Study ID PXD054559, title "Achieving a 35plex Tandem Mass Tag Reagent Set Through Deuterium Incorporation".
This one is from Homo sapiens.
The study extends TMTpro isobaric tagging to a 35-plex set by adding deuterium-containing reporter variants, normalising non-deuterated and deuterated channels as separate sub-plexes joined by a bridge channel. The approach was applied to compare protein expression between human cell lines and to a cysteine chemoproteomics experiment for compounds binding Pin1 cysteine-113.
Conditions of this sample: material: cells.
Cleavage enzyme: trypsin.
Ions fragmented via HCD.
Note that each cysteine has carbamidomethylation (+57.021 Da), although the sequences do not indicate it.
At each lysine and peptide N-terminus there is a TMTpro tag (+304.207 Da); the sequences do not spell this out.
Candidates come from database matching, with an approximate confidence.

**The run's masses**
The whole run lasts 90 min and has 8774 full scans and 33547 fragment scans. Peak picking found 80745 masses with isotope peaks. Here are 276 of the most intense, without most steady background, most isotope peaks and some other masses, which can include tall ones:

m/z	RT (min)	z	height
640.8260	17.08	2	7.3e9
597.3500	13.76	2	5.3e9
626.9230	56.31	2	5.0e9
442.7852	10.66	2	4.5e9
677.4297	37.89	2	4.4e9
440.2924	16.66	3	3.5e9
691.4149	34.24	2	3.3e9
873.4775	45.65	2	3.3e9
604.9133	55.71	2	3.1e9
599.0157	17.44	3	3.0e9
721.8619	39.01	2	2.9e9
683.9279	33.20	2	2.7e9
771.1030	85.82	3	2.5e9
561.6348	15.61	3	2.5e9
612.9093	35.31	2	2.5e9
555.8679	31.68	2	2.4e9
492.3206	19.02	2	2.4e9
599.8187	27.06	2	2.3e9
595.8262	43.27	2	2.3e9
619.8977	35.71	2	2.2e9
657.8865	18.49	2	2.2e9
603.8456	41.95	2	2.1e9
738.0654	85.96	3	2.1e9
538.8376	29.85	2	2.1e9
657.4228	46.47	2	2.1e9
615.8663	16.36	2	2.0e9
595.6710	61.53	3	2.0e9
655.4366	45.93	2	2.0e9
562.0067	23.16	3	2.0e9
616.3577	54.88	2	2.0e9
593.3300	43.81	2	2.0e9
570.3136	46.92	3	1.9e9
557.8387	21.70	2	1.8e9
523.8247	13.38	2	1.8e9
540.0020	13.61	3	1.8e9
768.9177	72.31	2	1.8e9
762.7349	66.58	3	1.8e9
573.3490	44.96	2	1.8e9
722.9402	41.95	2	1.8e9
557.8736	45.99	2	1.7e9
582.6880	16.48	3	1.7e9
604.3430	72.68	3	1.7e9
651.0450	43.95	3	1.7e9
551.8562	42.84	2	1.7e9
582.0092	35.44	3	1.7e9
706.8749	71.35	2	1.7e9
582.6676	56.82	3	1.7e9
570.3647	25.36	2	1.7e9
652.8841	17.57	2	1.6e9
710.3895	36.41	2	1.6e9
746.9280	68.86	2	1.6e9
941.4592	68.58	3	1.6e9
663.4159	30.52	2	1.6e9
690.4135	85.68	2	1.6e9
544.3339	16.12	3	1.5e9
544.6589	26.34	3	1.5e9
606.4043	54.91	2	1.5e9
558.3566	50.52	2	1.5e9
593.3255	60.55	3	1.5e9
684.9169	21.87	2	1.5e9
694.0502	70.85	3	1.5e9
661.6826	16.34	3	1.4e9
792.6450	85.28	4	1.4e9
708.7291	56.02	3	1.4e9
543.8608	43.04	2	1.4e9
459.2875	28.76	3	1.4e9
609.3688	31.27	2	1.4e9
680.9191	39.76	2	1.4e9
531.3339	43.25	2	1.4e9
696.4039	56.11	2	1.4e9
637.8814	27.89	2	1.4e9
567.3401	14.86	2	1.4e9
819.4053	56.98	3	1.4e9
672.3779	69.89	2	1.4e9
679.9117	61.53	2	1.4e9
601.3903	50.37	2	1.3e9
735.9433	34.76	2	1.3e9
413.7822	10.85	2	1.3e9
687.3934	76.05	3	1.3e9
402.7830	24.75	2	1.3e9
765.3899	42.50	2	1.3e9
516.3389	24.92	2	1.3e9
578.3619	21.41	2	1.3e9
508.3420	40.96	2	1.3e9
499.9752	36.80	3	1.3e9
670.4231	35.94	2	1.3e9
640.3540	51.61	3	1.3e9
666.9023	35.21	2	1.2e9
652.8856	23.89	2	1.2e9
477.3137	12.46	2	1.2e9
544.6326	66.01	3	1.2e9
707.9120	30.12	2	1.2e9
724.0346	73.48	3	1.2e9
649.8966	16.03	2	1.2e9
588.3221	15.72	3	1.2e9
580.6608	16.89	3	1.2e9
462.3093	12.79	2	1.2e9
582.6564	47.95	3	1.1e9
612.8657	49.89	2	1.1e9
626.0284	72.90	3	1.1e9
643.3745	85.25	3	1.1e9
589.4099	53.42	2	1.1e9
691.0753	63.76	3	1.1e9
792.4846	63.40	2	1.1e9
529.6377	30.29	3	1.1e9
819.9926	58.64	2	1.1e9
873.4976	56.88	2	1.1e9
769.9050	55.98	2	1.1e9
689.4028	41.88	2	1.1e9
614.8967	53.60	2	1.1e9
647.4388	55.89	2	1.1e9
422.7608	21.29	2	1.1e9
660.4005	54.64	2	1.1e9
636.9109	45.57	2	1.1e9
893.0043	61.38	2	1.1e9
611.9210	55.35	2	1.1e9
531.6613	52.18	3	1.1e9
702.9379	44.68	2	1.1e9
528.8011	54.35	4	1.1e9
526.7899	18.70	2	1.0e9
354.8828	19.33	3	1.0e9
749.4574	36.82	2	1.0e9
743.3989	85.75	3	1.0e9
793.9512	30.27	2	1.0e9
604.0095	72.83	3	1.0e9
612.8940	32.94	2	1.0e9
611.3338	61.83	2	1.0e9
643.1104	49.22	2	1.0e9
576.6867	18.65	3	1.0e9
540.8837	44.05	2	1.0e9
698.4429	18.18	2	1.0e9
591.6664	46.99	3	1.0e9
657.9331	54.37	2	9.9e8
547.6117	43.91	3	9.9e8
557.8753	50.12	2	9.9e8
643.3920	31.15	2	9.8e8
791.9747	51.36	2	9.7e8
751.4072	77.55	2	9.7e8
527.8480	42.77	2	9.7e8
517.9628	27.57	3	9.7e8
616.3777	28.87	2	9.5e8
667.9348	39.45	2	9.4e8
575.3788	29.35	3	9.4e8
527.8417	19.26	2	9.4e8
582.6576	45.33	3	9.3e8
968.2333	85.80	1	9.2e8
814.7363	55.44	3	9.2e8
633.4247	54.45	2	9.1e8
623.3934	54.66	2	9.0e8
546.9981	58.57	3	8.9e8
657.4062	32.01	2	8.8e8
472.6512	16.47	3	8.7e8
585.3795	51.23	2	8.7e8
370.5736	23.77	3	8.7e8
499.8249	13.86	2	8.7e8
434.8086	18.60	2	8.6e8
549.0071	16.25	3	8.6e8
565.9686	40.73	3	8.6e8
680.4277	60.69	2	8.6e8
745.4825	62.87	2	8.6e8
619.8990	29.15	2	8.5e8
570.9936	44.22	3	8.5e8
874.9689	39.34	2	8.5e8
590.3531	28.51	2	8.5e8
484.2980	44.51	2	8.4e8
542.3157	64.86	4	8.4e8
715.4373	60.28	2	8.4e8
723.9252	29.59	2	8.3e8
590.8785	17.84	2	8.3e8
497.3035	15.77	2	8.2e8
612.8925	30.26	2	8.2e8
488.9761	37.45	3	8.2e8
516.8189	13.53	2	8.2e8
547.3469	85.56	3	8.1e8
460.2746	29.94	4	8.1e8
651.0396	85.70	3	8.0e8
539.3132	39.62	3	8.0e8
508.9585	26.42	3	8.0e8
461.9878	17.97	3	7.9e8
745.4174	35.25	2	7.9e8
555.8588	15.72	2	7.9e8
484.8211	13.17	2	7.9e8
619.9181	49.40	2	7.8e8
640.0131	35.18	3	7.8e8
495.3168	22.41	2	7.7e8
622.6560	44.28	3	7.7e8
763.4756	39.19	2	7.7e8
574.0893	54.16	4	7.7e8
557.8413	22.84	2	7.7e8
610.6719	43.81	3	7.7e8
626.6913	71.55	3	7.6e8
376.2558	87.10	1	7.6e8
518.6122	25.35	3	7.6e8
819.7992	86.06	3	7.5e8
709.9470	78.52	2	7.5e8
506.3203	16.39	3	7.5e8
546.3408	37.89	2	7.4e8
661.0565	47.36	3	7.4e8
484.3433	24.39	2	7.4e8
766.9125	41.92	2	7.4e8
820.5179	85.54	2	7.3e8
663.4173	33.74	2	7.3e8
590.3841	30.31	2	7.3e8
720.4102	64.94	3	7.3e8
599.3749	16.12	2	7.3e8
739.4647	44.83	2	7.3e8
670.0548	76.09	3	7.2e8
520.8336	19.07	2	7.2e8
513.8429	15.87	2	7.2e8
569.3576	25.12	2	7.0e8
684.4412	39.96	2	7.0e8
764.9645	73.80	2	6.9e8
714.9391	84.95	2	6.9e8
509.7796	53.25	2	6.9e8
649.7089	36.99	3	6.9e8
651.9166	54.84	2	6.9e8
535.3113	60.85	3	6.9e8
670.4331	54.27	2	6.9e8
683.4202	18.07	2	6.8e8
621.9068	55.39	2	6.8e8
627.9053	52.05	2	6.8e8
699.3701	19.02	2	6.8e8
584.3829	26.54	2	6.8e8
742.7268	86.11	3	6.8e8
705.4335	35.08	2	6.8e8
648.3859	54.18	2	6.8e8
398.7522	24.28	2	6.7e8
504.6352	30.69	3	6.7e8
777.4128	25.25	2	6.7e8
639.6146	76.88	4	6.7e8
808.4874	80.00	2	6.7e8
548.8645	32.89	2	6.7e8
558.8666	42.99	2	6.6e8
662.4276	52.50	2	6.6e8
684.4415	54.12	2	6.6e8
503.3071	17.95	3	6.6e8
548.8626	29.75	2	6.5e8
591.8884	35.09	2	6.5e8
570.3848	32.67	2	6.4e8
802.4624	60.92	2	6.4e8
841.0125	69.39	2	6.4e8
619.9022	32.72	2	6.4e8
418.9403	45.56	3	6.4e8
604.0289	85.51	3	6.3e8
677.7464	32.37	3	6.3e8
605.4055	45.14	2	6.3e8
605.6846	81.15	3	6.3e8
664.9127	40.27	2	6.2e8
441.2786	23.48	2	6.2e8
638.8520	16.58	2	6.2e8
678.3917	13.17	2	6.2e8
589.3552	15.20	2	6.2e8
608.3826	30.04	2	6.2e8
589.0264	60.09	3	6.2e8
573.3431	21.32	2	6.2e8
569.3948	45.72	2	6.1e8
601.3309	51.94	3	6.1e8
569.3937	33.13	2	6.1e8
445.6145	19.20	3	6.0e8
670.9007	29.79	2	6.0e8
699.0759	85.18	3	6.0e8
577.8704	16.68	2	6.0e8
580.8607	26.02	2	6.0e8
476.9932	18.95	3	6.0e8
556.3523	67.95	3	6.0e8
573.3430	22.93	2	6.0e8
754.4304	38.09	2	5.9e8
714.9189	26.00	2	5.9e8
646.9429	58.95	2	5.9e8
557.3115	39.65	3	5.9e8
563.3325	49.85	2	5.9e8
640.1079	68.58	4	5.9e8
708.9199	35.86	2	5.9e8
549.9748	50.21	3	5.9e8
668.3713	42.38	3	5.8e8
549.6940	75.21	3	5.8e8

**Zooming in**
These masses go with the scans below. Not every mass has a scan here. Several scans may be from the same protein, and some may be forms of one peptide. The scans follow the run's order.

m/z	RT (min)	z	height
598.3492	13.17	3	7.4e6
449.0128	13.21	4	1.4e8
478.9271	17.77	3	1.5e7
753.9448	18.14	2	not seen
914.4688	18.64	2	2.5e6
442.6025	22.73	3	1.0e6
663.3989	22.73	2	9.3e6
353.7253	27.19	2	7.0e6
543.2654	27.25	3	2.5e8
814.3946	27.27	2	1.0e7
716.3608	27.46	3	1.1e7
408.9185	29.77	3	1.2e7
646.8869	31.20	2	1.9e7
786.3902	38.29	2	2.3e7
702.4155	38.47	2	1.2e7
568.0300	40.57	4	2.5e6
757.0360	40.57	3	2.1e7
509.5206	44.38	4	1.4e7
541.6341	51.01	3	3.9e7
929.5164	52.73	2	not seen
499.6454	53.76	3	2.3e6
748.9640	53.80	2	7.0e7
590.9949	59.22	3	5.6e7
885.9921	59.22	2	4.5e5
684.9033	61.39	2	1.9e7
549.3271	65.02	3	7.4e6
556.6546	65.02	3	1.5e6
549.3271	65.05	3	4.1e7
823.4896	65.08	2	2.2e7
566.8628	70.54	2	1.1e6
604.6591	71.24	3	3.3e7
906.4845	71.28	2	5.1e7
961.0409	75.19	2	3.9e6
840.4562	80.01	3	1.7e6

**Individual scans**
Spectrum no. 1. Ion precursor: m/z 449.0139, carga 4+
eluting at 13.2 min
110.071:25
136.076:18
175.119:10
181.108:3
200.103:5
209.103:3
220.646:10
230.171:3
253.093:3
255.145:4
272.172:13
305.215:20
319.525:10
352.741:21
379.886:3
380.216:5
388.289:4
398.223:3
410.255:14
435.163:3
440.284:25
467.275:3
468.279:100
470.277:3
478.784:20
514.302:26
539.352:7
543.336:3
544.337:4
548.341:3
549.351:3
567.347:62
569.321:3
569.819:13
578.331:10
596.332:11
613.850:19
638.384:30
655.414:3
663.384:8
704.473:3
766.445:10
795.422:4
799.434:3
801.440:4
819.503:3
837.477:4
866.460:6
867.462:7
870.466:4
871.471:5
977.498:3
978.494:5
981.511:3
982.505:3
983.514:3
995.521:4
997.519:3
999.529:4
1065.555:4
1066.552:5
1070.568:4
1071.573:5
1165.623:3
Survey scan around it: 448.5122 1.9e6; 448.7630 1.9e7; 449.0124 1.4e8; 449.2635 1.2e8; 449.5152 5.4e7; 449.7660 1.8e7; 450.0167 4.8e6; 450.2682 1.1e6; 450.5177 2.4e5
Best candidate: YVAQAHDKPR, almost certain, 99%
Identified fragments: immonium H 110.071; immonium Y 136.076; y1 175.119; int. AH-CO 181.108; int. AQ 200.103; int. AH 209.103; int. HD 253.093; y2-NH3 255.145; y2 272.172; tag ion 305.215; y5^3 319.525; y3^2 352.741; y4^2 410.255; a1 440.284; b1 468.279; y5^2 478.784; y6^2 514.302; a2 539.352; int. DK 548.341; b2 567.347; y7-H2O^2 569.321; y7-NH3^2 569.819; y7^2 578.331; y8^2 613.850; b3 638.384; y9^2 663.384; y3 704.473; b4 766.445; y4 819.503; b5 837.477

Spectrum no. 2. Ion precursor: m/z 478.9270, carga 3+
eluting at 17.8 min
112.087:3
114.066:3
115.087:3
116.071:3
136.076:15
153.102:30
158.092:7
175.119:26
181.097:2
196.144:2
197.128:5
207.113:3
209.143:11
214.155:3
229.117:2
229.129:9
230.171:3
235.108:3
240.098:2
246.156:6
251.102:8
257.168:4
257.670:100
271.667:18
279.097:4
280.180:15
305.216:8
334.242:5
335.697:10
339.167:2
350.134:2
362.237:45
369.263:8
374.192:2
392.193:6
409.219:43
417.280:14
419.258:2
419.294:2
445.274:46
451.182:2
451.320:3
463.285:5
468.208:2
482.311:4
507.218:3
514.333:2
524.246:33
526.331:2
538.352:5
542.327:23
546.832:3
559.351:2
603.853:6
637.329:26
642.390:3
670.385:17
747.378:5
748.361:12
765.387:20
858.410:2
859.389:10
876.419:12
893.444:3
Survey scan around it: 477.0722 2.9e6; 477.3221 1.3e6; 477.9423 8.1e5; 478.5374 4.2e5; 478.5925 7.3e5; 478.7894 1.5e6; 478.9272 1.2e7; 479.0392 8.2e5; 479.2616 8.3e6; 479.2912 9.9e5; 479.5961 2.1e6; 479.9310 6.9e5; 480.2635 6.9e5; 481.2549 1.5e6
Best candidate: GT[-18.0106]PQQIDYAR, highly likely, 85%
Identified fragments: immonium R-NH3 112.087; immonium Y 136.076; int. T[-18.0106]P-CO 153.102; y1-NH3 158.092; y1 175.119; int. T[-18.0106]P 181.097; int. YA-CO 207.113; int. ID 229.117; y2-NH3 229.129; int. YA 235.108; y2 246.156; int. DY-CO 251.102; int. DY 279.097; tag ion 305.216; a1 334.242; int. DYA 350.134; b1 362.237; y6-H2O^2 374.192; y3-NH3 392.193; y3 409.219; a2 417.280; b2 445.274; y4-NH3 507.218; a3 514.333; y4 524.246; b3 542.327; y5 637.329; a4 642.390; b4 670.385; y6-H2O 747.378; y6-NH3 748.361; y6 765.387; y7-NH3 876.419; y7 893.444

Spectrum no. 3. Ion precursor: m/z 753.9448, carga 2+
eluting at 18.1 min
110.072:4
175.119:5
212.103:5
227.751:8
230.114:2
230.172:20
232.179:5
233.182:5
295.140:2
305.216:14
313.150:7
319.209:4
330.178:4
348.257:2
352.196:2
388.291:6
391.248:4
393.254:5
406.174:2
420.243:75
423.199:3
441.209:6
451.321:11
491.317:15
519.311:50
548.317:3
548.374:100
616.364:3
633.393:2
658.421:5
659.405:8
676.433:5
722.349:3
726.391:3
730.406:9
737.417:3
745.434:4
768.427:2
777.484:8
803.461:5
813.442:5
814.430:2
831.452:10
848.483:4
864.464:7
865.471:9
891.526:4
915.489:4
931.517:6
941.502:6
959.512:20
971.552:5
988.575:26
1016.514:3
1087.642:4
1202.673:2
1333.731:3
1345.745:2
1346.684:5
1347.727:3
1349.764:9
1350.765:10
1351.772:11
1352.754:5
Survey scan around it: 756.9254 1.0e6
Best candidate: DVPNTQPK, almost certain, 99%
Identified fragments: int. PN 212.103; int. TQ 230.114; int. PNT-H2O 295.140; tag ion 305.216; int. PNT 313.150; b1 420.243; int. PNTQ 441.209; y1 451.321; a2 491.317; b2 519.311; y2 548.374; b3 616.364; y3-H2O 658.421; y3-NH3 659.405; y3 676.433; b4 730.406; prec-NH3^2 745.434; y4 777.484; a5 803.461; b5-H2O 813.442; b5-NH3 814.430; b5 831.452; y5 891.526; a6 931.517; b6-H2O 941.502; b6 959.512; y6-NH3 971.552; y6 988.575; y7 1087.642

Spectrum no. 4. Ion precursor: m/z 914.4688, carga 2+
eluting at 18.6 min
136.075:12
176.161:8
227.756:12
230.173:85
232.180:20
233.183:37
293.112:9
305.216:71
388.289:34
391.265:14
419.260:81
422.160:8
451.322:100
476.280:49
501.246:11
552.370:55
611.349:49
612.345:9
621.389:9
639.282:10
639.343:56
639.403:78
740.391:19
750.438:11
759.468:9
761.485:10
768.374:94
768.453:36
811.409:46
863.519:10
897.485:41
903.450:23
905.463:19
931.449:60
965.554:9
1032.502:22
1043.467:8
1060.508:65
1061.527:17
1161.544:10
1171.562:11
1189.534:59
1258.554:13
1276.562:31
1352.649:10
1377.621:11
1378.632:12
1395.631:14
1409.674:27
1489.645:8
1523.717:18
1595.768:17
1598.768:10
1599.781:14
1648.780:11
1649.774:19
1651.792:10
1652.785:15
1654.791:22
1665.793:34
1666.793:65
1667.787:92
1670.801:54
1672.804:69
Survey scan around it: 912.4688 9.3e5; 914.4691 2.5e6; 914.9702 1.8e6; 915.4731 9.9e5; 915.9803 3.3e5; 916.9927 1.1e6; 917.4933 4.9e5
Best candidate: NGYEYEESTK, almost certain, 99%
Identified fragments: immonium Y 136.075; int. YE 293.112; tag ion 305.216; a1 391.265; b1 419.260; int. EYE 422.160; y1 451.322; b2 476.280; y2 552.370; a3 611.349; y3-H2O 621.389; b3 639.343; y3 639.403; a4 740.391; y4-H2O 750.438; b4 768.374; y4 768.453; y5 897.485; a5 903.450; prec-H2O^2 905.463; b5 931.449; a6 1032.502; b6-NH3 1043.467; b6 1060.508; a7 1161.544; y7-H2O 1171.562; b7 1189.534; b8-H2O 1258.554; b8 1276.562; y8 1352.649; b9 1377.621; b9+i 1378.632; y9 1409.674

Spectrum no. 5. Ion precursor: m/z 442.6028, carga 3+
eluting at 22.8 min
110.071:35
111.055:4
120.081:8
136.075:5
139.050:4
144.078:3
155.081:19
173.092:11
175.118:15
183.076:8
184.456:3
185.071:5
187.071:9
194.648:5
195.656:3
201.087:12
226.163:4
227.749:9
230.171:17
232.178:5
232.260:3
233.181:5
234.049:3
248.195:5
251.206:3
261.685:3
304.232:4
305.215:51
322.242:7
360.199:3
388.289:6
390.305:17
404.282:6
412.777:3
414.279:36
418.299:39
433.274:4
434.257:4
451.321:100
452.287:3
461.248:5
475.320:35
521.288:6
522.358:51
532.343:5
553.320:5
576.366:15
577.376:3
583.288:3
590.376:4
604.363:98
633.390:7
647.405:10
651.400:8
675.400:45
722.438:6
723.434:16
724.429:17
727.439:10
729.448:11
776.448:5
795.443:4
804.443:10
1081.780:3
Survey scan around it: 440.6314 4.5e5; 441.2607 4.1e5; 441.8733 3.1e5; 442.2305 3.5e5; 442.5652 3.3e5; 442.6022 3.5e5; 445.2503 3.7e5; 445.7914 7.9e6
Best candidate: IGEAEAK, almost certain, 99%
Identified fragments: int. EA-CO 173.092; int. EA-H2O 183.076; int. GE 187.071; int. EA 201.087; y1^2 226.163; y2^2 261.685; tag ion 305.215; a1 390.305; b1 418.299; y1 451.321; b2 475.320; y2 522.358; a3 576.366; b3 604.363; y3-H2O 633.390; a4 647.405; y3 651.400; b4 675.400; y4 722.438; a5 776.448; b5 804.443

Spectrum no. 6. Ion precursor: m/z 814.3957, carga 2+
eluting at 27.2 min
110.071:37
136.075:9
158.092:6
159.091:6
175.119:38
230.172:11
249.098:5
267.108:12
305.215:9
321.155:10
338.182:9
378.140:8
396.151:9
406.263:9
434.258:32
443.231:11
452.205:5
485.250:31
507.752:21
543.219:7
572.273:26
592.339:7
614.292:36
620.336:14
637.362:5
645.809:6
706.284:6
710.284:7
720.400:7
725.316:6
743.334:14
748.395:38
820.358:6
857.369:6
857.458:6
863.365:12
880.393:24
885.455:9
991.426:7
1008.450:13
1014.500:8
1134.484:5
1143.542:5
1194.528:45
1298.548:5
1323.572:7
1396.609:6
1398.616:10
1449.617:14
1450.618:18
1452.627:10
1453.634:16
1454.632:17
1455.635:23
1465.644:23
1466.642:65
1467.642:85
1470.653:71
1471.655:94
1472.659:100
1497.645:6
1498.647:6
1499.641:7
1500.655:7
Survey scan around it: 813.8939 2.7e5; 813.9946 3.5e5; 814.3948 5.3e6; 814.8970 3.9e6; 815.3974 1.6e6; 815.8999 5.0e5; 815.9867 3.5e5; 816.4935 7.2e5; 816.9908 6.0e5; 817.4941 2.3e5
Best candidate: EWQHEEFYR, almost certain, 99%
Identified fragments: immonium H 110.071; immonium Y 136.075; y1-NH3 158.092; immonium W 159.091; y1 175.119; int. HE-H2O 249.098; int. HE 267.108; tag ion 305.215; y2-NH3 321.155; y2 338.182; int. HEE-H2O 378.140; int. HEE 396.151; a1 406.263; b1 434.258; b4^2 443.231; int. WQH 452.205; y3 485.250; b5^2 507.752; int. HEEF 543.219; b6^2 572.273; a2 592.339; y4 614.292; b2 620.336; b7^2 645.809; a3 720.400; y5 743.334; b3 748.395; a4 857.458; y6-NH3 863.365; y6 880.393; b4 885.455; y7-NH3 991.426; y7 1008.450; b5 1014.500; b6 1143.542; y8 1194.528

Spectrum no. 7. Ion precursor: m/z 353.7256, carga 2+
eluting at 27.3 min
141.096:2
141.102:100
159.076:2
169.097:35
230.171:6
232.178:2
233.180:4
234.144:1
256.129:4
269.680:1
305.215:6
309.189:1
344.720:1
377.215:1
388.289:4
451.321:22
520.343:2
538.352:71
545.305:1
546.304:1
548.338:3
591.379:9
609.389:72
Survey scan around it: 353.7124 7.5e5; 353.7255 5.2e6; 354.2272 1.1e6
Best candidate: no peptide assigned

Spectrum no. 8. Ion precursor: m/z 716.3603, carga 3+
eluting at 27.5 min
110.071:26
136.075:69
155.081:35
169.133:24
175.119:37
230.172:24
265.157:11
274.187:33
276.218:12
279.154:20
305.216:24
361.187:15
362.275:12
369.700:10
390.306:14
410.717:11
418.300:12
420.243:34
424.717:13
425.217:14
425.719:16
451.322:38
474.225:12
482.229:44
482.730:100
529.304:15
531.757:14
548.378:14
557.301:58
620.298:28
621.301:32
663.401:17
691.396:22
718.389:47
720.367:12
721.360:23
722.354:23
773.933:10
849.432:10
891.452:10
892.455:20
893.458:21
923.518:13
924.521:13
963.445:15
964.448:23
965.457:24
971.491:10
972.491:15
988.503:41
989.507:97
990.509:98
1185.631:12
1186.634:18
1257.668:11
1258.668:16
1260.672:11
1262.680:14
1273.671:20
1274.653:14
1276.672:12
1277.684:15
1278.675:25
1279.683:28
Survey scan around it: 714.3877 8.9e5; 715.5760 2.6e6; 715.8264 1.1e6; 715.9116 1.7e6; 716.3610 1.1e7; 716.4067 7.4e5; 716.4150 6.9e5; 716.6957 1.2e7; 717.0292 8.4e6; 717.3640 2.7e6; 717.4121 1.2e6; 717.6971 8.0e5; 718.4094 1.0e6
Best candidate: DHYQDPVPGITPSSSSR, almost certain, 99%
Identified fragments: immonium H 110.071; immonium Y 136.075; y1 175.119; b2^2 279.154; tag ion 305.216; b1 420.243; b4^2 424.717; b5^2 482.229; a2 529.304; b2 557.301; y6 620.298; b3 720.367; y7 721.360; y9 891.452; b5 963.445; y10-NH3 971.491; y10 988.503

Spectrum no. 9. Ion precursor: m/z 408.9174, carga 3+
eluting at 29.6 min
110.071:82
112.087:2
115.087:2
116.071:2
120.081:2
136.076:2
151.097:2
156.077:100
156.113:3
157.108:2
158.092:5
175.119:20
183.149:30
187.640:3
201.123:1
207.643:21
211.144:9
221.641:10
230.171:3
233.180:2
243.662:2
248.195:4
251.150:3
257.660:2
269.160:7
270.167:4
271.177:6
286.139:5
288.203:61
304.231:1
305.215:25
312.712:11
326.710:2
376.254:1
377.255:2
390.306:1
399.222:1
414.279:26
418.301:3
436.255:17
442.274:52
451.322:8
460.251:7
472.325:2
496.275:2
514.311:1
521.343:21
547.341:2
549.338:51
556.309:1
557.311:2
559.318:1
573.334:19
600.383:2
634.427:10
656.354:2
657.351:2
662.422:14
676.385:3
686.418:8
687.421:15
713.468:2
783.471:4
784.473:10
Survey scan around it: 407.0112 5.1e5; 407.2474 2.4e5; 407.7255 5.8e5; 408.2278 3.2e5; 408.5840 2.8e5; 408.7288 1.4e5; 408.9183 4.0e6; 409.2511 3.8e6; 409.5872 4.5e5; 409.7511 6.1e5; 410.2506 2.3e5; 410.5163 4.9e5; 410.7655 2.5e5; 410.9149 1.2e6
Best candidate: HPLLGDLR, almost certain, 99%
Identified fragments: immonium H 110.071; immonium R-NH3 112.087; y1-H2O 157.108; y1-NH3 158.092; y1 175.119; int. PL-CO 183.149; int. PL 211.144; b1^2 221.641; b2^2 270.167; y2-NH3 271.177; int. LGD 286.139; y2 288.203; tag ion 305.215; b3^2 326.710; int. LLGD 399.222; a1 414.279; b1 442.274; y4 460.251; int. PLLGD 496.275; y5-NH3 556.309; y5 573.334; y6 686.418; y7 783.471

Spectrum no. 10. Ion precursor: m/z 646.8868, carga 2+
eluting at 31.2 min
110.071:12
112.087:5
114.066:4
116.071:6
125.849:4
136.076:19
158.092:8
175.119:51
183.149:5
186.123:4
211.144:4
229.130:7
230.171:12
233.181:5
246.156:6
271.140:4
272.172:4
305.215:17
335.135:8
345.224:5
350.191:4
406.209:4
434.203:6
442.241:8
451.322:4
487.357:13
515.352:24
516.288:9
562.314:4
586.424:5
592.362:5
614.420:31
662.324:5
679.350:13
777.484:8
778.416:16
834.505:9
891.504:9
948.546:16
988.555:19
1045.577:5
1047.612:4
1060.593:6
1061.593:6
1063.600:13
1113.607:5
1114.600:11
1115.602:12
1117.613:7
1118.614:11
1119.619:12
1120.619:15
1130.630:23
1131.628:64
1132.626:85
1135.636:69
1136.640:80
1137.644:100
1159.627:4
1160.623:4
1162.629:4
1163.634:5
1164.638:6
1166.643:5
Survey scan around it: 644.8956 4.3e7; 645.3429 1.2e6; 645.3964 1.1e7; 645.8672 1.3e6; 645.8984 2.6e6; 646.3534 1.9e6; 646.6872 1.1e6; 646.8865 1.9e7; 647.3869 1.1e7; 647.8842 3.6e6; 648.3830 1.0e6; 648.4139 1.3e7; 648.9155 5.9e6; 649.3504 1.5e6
Best candidate: PIVYGNVAR, almost certain, 99%
Identified fragments: immonium R-NH3 112.087; immonium Y 136.076; y1-NH3 158.092; y1 175.119; y2-NH3 229.130; y2 246.156; int. GNV 271.140; tag ion 305.215; int. YGN 335.135; y3 345.224; int. VYGN 434.203; y4-NH3 442.241; a2 487.357; b2 515.352; y5 516.288; a3 586.424; b3 614.420; y6-NH3 662.324; y6 679.350; b4 777.484; y7 778.416; b5 834.505; y8 891.504; b6 948.546; b7 1047.612

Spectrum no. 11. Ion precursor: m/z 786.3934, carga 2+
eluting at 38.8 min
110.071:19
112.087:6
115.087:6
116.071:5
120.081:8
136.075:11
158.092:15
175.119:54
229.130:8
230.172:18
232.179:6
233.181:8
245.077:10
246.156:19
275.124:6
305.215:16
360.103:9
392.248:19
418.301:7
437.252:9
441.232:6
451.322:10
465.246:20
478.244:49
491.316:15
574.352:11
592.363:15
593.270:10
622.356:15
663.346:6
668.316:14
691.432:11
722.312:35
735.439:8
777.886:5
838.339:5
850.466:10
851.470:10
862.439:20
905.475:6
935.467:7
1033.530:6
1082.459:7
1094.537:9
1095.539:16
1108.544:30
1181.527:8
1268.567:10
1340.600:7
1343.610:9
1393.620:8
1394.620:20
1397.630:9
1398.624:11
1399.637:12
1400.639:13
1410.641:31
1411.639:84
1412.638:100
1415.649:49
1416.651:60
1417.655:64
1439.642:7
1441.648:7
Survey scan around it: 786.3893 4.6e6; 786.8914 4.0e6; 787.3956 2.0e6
Best candidate: SVMIDEDMTAR, almost certain, 99%
Identified fragments: immonium R-NH3 112.087; y1-NH3 158.092; y1 175.119; y2-NH3 229.130; y2 246.156; tag ion 305.215; int. DED 360.103; b1 392.248; y4 478.244; b2 491.316; y5 593.270; b3 622.356; y6 722.312; b4 735.439; b5 850.466; b5+i 851.470; b7 1094.537

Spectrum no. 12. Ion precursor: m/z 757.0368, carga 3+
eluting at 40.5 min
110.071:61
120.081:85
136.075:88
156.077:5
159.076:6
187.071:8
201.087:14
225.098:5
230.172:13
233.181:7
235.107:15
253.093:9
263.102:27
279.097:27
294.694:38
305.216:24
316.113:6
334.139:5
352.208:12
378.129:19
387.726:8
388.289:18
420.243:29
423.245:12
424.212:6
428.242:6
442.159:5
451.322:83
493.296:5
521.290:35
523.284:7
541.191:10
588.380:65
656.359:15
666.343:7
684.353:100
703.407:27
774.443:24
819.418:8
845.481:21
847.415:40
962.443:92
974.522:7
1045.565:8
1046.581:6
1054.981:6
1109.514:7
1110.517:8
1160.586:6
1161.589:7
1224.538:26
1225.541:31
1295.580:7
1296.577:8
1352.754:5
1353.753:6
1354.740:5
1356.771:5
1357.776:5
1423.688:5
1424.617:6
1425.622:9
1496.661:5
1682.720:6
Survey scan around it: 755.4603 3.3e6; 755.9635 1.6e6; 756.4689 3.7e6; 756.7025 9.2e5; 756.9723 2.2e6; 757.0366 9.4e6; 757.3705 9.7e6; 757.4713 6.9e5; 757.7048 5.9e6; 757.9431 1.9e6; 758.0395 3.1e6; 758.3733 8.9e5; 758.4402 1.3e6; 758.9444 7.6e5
Best candidate: DTYYDFDAEAADHK, almost certain, 99%
Identified fragments: immonium H 110.071; immonium F 120.081; immonium Y 136.075; int. DA-CO 159.076; int. DA 187.071; int. AE 201.087; int. DH-CO 225.098; int. DF-CO 235.107; int. DH 253.093; int. DF 263.102; int. YD 279.097; y2^2 294.694; tag ion 305.216; int. DAE 316.113; int. FDA 334.139; y3^2 352.208; int. DFD 378.129; y4^2 387.726; b1 420.243; y5^2 423.245; int. YYD 442.159; y1 451.322; a2 493.296; b2 521.290; y7^2 523.284; int. YDFD 541.191; y2 588.380; a3 656.359; b3-H2O 666.343; b3 684.353; y3 703.407; y4 774.443; a4 819.418; y5 845.481; b4 847.415; b5 962.443; y6 974.522; y7 1045.565; b6 1109.514; b6+i 1110.517; y8 1160.586; y8+i 1161.589; b7 1224.538; b7+i 1225.541; b8 1295.580; b8+i 1296.577; b9 1424.617; b9+i 1425.622

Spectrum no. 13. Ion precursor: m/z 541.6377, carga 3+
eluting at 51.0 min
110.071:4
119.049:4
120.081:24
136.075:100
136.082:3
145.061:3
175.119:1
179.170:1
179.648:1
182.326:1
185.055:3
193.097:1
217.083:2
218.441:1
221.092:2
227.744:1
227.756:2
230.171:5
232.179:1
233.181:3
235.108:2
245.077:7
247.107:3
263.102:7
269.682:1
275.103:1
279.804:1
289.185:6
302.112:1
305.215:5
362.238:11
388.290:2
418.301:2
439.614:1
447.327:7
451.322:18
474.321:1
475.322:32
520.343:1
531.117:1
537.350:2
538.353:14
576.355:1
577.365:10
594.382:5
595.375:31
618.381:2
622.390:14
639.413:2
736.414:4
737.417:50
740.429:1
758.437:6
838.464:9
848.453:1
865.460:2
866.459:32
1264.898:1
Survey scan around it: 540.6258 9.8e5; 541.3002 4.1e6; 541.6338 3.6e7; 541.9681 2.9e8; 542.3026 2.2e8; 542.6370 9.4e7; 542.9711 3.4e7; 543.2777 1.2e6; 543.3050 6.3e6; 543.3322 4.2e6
Best candidate: no peptide assigned
A peptide near this m/z would explain some peaks: GLFDEYGSK [z=3] - y1 451.322; b2 475.322; y2 538.353; y3 595.375; b3 622.390; b4 737.417; y4 758.437; b5 866.459

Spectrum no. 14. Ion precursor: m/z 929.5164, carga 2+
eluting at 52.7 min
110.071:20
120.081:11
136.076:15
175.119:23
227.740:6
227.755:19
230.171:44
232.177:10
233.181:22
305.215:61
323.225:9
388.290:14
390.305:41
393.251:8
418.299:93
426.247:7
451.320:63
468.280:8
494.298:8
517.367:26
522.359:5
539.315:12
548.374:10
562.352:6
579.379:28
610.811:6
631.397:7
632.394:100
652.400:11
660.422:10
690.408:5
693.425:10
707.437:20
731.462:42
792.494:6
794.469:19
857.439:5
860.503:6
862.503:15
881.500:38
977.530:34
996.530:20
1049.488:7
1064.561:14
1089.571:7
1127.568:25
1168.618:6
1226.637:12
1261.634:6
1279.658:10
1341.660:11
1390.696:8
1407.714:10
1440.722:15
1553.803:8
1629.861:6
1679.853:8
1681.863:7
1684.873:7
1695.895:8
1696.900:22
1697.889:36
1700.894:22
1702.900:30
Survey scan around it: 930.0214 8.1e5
Best candidate: IVDVMDSSQQK, almost certain, 99%
Identified fragments: tag ion 305.215; a1 390.305; b1 418.299; y1 451.320; b2 517.367; y2-NH3 562.352; y2 579.379; b3 632.394; y3-NH3 690.408; y3 707.437; b4 731.462; y4 794.469; b5 862.503; y5 881.500; b6 977.530; y6 996.530; b7 1064.561; y7 1127.568; y8 1226.637; b9-H2O 1261.634; b9 1279.658; y9 1341.660; b10-NH3 1390.696; b10 1407.714; y10 1440.722

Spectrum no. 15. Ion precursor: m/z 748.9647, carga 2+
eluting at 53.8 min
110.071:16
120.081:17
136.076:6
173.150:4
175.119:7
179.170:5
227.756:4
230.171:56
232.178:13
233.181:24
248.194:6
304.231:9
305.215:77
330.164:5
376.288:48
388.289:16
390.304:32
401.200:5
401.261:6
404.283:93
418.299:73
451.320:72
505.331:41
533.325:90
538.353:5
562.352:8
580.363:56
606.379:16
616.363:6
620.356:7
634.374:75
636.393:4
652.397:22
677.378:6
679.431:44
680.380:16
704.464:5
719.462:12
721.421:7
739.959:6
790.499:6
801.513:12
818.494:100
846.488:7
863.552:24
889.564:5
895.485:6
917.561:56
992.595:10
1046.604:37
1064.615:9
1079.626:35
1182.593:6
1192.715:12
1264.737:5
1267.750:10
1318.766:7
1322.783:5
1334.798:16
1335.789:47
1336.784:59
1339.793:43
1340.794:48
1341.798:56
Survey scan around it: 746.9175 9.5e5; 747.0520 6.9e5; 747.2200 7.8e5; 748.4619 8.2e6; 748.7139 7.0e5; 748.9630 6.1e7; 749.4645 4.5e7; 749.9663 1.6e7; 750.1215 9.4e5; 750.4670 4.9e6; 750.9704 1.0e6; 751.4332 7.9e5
Best candidate: LSELAVEK, almost certain, 98%
Identified fragments: tag ion 305.215; int. SEL 330.164; a1 390.304; int. SELA 401.200; b1 418.299; y1 451.320; b2 505.331; y2-H2O 562.352; y2 580.363; a3 606.379; b3-H2O 616.363; b3 634.374; y3 679.431; prec-H2O^2 739.959; a5 790.499; b5 818.494; y5 863.552; a6 889.564; b6 917.561; y6 992.595; b7 1046.604; y7 1079.626

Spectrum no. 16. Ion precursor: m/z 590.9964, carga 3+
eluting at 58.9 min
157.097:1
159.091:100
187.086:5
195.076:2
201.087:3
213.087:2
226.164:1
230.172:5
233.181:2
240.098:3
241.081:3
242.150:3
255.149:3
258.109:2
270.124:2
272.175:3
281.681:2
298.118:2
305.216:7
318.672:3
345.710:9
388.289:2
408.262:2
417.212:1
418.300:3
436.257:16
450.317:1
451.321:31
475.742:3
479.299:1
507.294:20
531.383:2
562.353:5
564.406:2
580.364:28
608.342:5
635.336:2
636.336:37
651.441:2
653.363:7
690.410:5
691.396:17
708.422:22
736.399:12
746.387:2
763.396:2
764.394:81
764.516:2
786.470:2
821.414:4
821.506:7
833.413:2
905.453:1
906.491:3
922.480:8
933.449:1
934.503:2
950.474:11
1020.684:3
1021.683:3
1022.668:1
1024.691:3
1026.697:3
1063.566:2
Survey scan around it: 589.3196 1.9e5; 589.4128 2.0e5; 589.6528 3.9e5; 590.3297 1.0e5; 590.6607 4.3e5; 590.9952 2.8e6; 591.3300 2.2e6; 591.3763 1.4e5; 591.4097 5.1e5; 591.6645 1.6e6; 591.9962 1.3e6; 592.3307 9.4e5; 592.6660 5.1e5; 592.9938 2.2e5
Best candidate: MAEQWLQEK, almost certain, 99%
Identified fragments: immonium W 159.091; int. AE 201.087; y1^2 226.164; int. EQ-H2O 240.098; int. LQ 242.150; int. EQ 258.109; y2-H2O^2 281.681; tag ion 305.216; y3-H2O^2 345.710; a1 408.262; b1 436.257; y1 451.321; a2 479.299; b2 507.294; y2-H2O 562.353; y2 580.364; a3 608.342; b3 636.336; y3-H2O 690.410; y3-NH3 691.396; y3 708.422; a4 736.399; b4-H2O 746.387; b4 764.394; y4 821.506; a5 922.480; b5-NH3 933.449; b5 950.474; b6 1063.566

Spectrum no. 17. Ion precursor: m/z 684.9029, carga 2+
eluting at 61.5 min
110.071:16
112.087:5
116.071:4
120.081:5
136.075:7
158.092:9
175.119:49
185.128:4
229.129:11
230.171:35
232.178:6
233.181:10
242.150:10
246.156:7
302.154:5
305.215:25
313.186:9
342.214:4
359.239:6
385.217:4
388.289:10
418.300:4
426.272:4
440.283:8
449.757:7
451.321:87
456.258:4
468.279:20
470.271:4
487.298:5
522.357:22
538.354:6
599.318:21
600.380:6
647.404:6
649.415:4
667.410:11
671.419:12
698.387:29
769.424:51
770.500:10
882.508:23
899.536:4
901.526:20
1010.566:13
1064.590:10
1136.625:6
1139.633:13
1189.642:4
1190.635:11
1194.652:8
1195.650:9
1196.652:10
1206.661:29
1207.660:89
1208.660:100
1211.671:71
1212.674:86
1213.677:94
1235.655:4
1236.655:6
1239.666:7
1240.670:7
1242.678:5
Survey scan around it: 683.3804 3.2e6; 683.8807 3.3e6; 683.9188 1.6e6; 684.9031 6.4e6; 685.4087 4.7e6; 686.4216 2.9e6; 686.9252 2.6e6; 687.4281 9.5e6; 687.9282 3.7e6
Best candidate: YMVALQIAR, almost certain, 99%
Identified fragments: immonium R-NH3 112.087; immonium Y 136.075; y1-NH3 158.092; y1 175.119; y2-NH3 229.129; y2 246.156; int. MVA 302.154; tag ion 305.215; int. ALQ 313.186; y3-NH3 342.214; y3 359.239; int. ALQI 426.272; a1 440.283; b1 468.279; y4-NH3 470.271; y4 487.298; b2 599.318; y5 600.380; y6 671.419; b3 698.387; b4 769.424; b5 882.508; y8 901.526; b6 1010.566

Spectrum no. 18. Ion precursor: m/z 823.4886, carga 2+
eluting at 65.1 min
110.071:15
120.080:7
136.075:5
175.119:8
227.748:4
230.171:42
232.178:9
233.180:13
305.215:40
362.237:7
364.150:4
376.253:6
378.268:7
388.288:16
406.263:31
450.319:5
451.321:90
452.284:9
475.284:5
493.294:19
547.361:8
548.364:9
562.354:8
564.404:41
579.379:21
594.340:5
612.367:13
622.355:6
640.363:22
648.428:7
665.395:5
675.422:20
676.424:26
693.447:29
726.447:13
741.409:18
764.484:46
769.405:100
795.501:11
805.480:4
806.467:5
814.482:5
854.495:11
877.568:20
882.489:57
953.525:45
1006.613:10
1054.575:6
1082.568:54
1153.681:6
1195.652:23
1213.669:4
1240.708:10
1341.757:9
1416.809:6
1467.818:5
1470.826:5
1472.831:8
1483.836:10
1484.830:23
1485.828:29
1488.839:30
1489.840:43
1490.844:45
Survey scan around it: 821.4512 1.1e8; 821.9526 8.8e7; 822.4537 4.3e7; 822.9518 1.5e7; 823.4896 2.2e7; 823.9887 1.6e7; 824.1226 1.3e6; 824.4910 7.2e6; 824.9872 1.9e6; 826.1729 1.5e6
Best candidate: TSFEIAELK, almost certain, 99%
Identified fragments: immonium F 120.080; tag ion 305.215; int. SFE 364.150; a1 378.268; b1 406.263; y1 451.321; b2-H2O 475.284; b2 493.294; y2 564.404; a3 612.367; b3-H2O 622.355; b3 640.363; y3-NH3 676.424; y3 693.447; a4 741.409; y4 764.484; b4 769.405; prec-H2O^2 814.482; a5 854.495; y5 877.568; b5 882.489; b6 953.525; y6 1006.613; a7 1054.575; b7 1082.568; y7 1153.681; b8 1195.652; y8 1240.708

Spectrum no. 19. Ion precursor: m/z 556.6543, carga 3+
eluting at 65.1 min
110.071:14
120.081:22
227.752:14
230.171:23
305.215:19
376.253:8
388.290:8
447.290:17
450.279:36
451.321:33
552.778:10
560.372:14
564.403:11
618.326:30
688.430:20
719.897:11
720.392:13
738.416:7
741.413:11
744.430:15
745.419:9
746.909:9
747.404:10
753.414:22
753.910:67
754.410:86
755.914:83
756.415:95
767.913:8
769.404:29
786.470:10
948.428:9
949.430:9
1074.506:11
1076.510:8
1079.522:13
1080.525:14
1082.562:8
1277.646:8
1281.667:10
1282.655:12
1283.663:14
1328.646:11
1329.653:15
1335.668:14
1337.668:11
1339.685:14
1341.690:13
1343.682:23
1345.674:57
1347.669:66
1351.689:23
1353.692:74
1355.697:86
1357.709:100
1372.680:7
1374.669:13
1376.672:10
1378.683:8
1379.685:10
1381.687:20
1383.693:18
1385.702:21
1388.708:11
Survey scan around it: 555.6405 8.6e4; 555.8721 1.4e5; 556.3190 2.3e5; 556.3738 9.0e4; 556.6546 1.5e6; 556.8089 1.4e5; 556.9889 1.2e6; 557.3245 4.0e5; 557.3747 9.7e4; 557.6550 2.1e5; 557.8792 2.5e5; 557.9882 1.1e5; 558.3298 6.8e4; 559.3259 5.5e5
Best candidate: no confident match

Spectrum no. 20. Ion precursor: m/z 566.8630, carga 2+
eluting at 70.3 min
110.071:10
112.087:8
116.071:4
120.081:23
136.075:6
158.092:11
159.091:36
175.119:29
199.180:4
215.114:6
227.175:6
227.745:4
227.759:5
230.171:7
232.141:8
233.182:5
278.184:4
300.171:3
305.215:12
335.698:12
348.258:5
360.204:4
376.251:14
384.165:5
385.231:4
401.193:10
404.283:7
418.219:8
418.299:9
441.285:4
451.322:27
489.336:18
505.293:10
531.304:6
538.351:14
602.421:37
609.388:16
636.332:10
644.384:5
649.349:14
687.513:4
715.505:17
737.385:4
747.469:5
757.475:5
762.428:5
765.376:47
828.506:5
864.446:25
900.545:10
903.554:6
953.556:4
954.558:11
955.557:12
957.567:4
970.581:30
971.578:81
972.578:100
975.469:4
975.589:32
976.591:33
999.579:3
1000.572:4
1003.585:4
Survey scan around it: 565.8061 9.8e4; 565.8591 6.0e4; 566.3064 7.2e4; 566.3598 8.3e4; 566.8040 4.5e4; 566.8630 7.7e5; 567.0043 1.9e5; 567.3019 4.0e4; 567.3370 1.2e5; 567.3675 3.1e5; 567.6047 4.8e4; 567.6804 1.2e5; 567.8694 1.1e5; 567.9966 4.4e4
Best candidate: ALLLWGR, almost certain, 99%
Identified fragments: immonium R-NH3 112.087; y1-NH3 158.092; immonium W 159.091; y1 175.119; y2-NH3 215.114; y2 232.141; tag ion 305.215; a1 348.258; b1 376.251; y3-NH3 401.193; y3 418.219; b2 489.336; y4 531.304; b3 602.421; y5 644.384; a4 687.513; b4 715.505; y6 757.475

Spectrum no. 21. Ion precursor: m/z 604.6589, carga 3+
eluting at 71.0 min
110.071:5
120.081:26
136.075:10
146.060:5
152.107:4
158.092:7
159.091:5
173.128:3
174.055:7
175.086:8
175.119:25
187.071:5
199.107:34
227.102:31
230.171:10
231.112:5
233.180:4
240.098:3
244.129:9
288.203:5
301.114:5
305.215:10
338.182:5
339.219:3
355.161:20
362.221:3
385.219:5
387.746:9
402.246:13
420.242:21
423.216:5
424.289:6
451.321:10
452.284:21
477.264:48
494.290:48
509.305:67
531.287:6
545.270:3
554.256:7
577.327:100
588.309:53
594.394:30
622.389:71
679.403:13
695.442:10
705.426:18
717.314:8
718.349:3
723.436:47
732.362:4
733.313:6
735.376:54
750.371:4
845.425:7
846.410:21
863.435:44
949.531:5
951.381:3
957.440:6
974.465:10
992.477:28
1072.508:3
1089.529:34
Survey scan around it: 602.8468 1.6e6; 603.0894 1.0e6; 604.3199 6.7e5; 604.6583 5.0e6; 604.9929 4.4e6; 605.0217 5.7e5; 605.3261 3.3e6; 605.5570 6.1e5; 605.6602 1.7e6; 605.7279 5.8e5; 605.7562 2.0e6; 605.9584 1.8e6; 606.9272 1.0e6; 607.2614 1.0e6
Best candidate: FGLTPEQFGENLR, almost certain, 99%
Identified fragments: immonium F 120.081; y1-NH3 158.092; y1 175.119; int. GE 187.071; int. TP 199.107; int. PE 227.102; y2 288.203; int. GEN 301.114; tag ion 305.215; int. PEQ 355.161; y3-NH3 385.219; y3 402.246; y7-H2O^2 423.216; a1 424.289; b1 452.284; b2 509.305; y4 531.287; y9^2 545.270; y5 588.309; a3 594.394; b3 622.389; a4 695.442; b4-H2O 705.426; y6-NH3 718.349; b4 723.436; y6 735.376; y7-H2O 845.425; y7-NH3 846.410; y7 863.435; b6 949.531; y8-H2O 974.465; y8 992.477; y9-NH3 1072.508; y9 1089.529

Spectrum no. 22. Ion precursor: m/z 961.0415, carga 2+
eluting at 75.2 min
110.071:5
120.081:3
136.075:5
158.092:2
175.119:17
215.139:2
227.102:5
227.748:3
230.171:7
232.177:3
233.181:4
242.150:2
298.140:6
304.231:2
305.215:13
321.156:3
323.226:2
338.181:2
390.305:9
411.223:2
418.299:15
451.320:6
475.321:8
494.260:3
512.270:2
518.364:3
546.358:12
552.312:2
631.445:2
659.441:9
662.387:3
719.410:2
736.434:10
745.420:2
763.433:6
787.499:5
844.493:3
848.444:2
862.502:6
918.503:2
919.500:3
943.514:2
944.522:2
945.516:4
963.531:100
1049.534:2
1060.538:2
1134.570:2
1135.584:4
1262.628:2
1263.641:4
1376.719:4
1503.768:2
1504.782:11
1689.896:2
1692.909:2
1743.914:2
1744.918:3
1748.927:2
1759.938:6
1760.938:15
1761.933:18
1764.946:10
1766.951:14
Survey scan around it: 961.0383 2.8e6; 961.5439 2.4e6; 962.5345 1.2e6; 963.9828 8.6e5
Best candidate: LGALQGDPEALTLYR, almost certain, 99%
Identified fragments: immonium Y 136.075; y1-NH3 158.092; y1 175.119; int. GAL 242.150; int. PEA 298.140; tag ion 305.215; y2-NH3 321.156; y2 338.181; a1 390.305; int. PEAL 411.223; b1 418.299; b2 475.321; int. PEALT 512.270; a3 518.364; b3 546.358; y4 552.312; a4 631.445; b4 659.441; y6-NH3 719.410; y6 736.434; b5 787.499; y7-NH3 848.444; y8-H2O 944.522; y8-NH3 945.516; y9-NH3 1060.538; y10 1134.570; y11 1262.628; y14 1503.768

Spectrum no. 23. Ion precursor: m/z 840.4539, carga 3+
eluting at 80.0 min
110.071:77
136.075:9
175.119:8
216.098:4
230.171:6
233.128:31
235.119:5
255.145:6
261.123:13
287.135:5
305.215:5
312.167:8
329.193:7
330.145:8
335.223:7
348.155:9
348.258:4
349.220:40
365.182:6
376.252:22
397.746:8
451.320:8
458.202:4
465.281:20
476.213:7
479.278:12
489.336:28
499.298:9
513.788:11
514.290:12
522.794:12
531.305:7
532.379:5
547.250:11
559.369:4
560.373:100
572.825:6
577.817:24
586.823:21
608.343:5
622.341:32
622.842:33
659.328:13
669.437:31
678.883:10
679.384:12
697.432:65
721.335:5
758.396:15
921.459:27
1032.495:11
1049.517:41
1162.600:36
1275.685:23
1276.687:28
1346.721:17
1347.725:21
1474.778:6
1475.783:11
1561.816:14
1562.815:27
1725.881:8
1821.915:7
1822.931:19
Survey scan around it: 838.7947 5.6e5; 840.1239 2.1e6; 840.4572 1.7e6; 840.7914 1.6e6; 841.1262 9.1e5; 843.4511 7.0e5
Best candidate: AIAHPYSQALIQYVCGLGPR selected as M+1, almost certain, 99%
Identified fragments: immonium H 110.071; immonium Y 136.075; y1 175.119; int. SQ 216.098; int. PY-CO 233.128; int. HP 235.119; y2-NH3 255.145; int. PY 261.123; int. SQA 287.135; tag ion 305.215; y3-NH3 312.167; y3 329.193; int. PYS-H2O 330.145; int. PYS 348.155; a1 348.258; b4^2 349.220; b1 376.252; b5^2 397.746; int. PYSQ 476.213; b6^2 479.278; b2 489.336; y5 499.298; b7-H2O^2 513.788; b7-H2O^2+i 514.290; b7^2 522.794; a3 532.379; int. PYSQA 547.250; b3 560.373; b8-H2O^2 577.817; b8^2 586.823; b9^2 622.341; b9^2+i 622.842; y6 659.328; a4 669.437; b10^2 678.883; b10^2+i 679.384; b4 697.432; y7 758.396; y8 921.459; y9-NH3 1032.495; y9 1049.517; y10 1162.600; y11 1275.685; y11+i 1276.687; y12 1346.721; y12+i 1347.725; y13 1474.778; y13+i 1475.783; y14 1561.816; y14+i 1562.815; y16 1821.915; y16+i 1822.931

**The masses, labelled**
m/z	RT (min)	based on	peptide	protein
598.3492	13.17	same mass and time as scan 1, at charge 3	YVAQAHDKPR	TRAP1
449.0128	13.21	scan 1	YVAQAHDKPR	TRAP1
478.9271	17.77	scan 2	GT[-18.0106]PQQIDYAR	FUBP1
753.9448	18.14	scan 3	DVPNTQPK	MAGED1
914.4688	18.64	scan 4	NGYEYEESTK	WDHD1
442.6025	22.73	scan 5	IGEAEAK	FLOT1
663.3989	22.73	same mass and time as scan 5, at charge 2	IGEAEAK	FLOT1
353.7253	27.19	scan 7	not assigned	-
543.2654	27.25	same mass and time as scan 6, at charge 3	EWQHEEFYR	TRAP1
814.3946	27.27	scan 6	EWQHEEFYR	TRAP1
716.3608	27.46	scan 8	DHYQDPVPGITPSSSSR	SUPT6H
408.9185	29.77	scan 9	HPLLGDLR	MAGED1
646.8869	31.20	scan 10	PIVYGNVAR	YEATS4
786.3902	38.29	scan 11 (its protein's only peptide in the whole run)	SVMIDEDMTAR	ILK (rests on one peptide)
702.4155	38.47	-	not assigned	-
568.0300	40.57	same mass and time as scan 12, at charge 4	DTYYDFDAEAADHK	SUPT6H
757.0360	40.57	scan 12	DTYYDFDAEAADHK	SUPT6H
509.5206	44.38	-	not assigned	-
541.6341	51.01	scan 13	not assigned	-
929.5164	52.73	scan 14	IVDVMDSSQQK	WDHD1
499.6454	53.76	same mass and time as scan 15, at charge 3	LSELAVEK	WDHD1
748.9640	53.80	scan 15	LSELAVEK	WDHD1
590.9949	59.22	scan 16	MAEQWLQEK	SUPT6H
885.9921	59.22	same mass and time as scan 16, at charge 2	MAEQWLQEK	SUPT6H
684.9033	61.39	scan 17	YMVALQIAR	SUPT6H
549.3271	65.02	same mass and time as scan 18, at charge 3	TSFEIAELK	YEATS4
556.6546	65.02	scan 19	not assigned	-
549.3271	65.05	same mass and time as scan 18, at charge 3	TSFEIAELK	YEATS4
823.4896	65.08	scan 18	TSFEIAELK	YEATS4
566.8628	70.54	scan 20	ALLLWGR	TRAP1
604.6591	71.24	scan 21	FGLTPEQFGENLR	SUPT6H
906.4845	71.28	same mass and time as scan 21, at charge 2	FGLTPEQFGENLR	SUPT6H
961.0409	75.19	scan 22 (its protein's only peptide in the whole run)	LGALQGDPEALTLYR	VPS18 (rests on one peptide)
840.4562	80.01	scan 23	AIAHPYSQALIQYVCGLGPR selected as M+1	SUPT6H

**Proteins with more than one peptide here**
- Scans 1, 6 and 20: 3 peptides of Heat shock protein 75 kDa, mitochondrial (TRAP1, Q12931). These scans cover residues 7-13 and 308-326 of its 704 residues.
- Scans 3 and 9: 2 peptides of Melanoma-associated antigen D1 (MAGED1, Q9Y5V3). These scans cover residues 102-109 and 597-604 of its 778 residues.
- Scans 4, 14 and 15: 3 peptides of WD repeat and HMG-box DNA-binding protein 1 (WDHD1, O75717). These scans cover residues 120-130, 745-754 and 812-819 of its 1129 residues.
- Scans 8, 12, 16, 17, 21 and 23: 6 peptides of Transcription elongation factor SPT6 (SUPT6H, Q7KZ85). These scans cover residues 539-551, 590-598, 976-995, 1298-1311, 1513-1529 and 1677-1685 of its 1726 residues.
- Scans 10 and 18: 2 peptides of YEATS domain-containing protein 4 (YEATS4, O95619). These scans cover residues 24-32 and 190-198 of its 227 residues.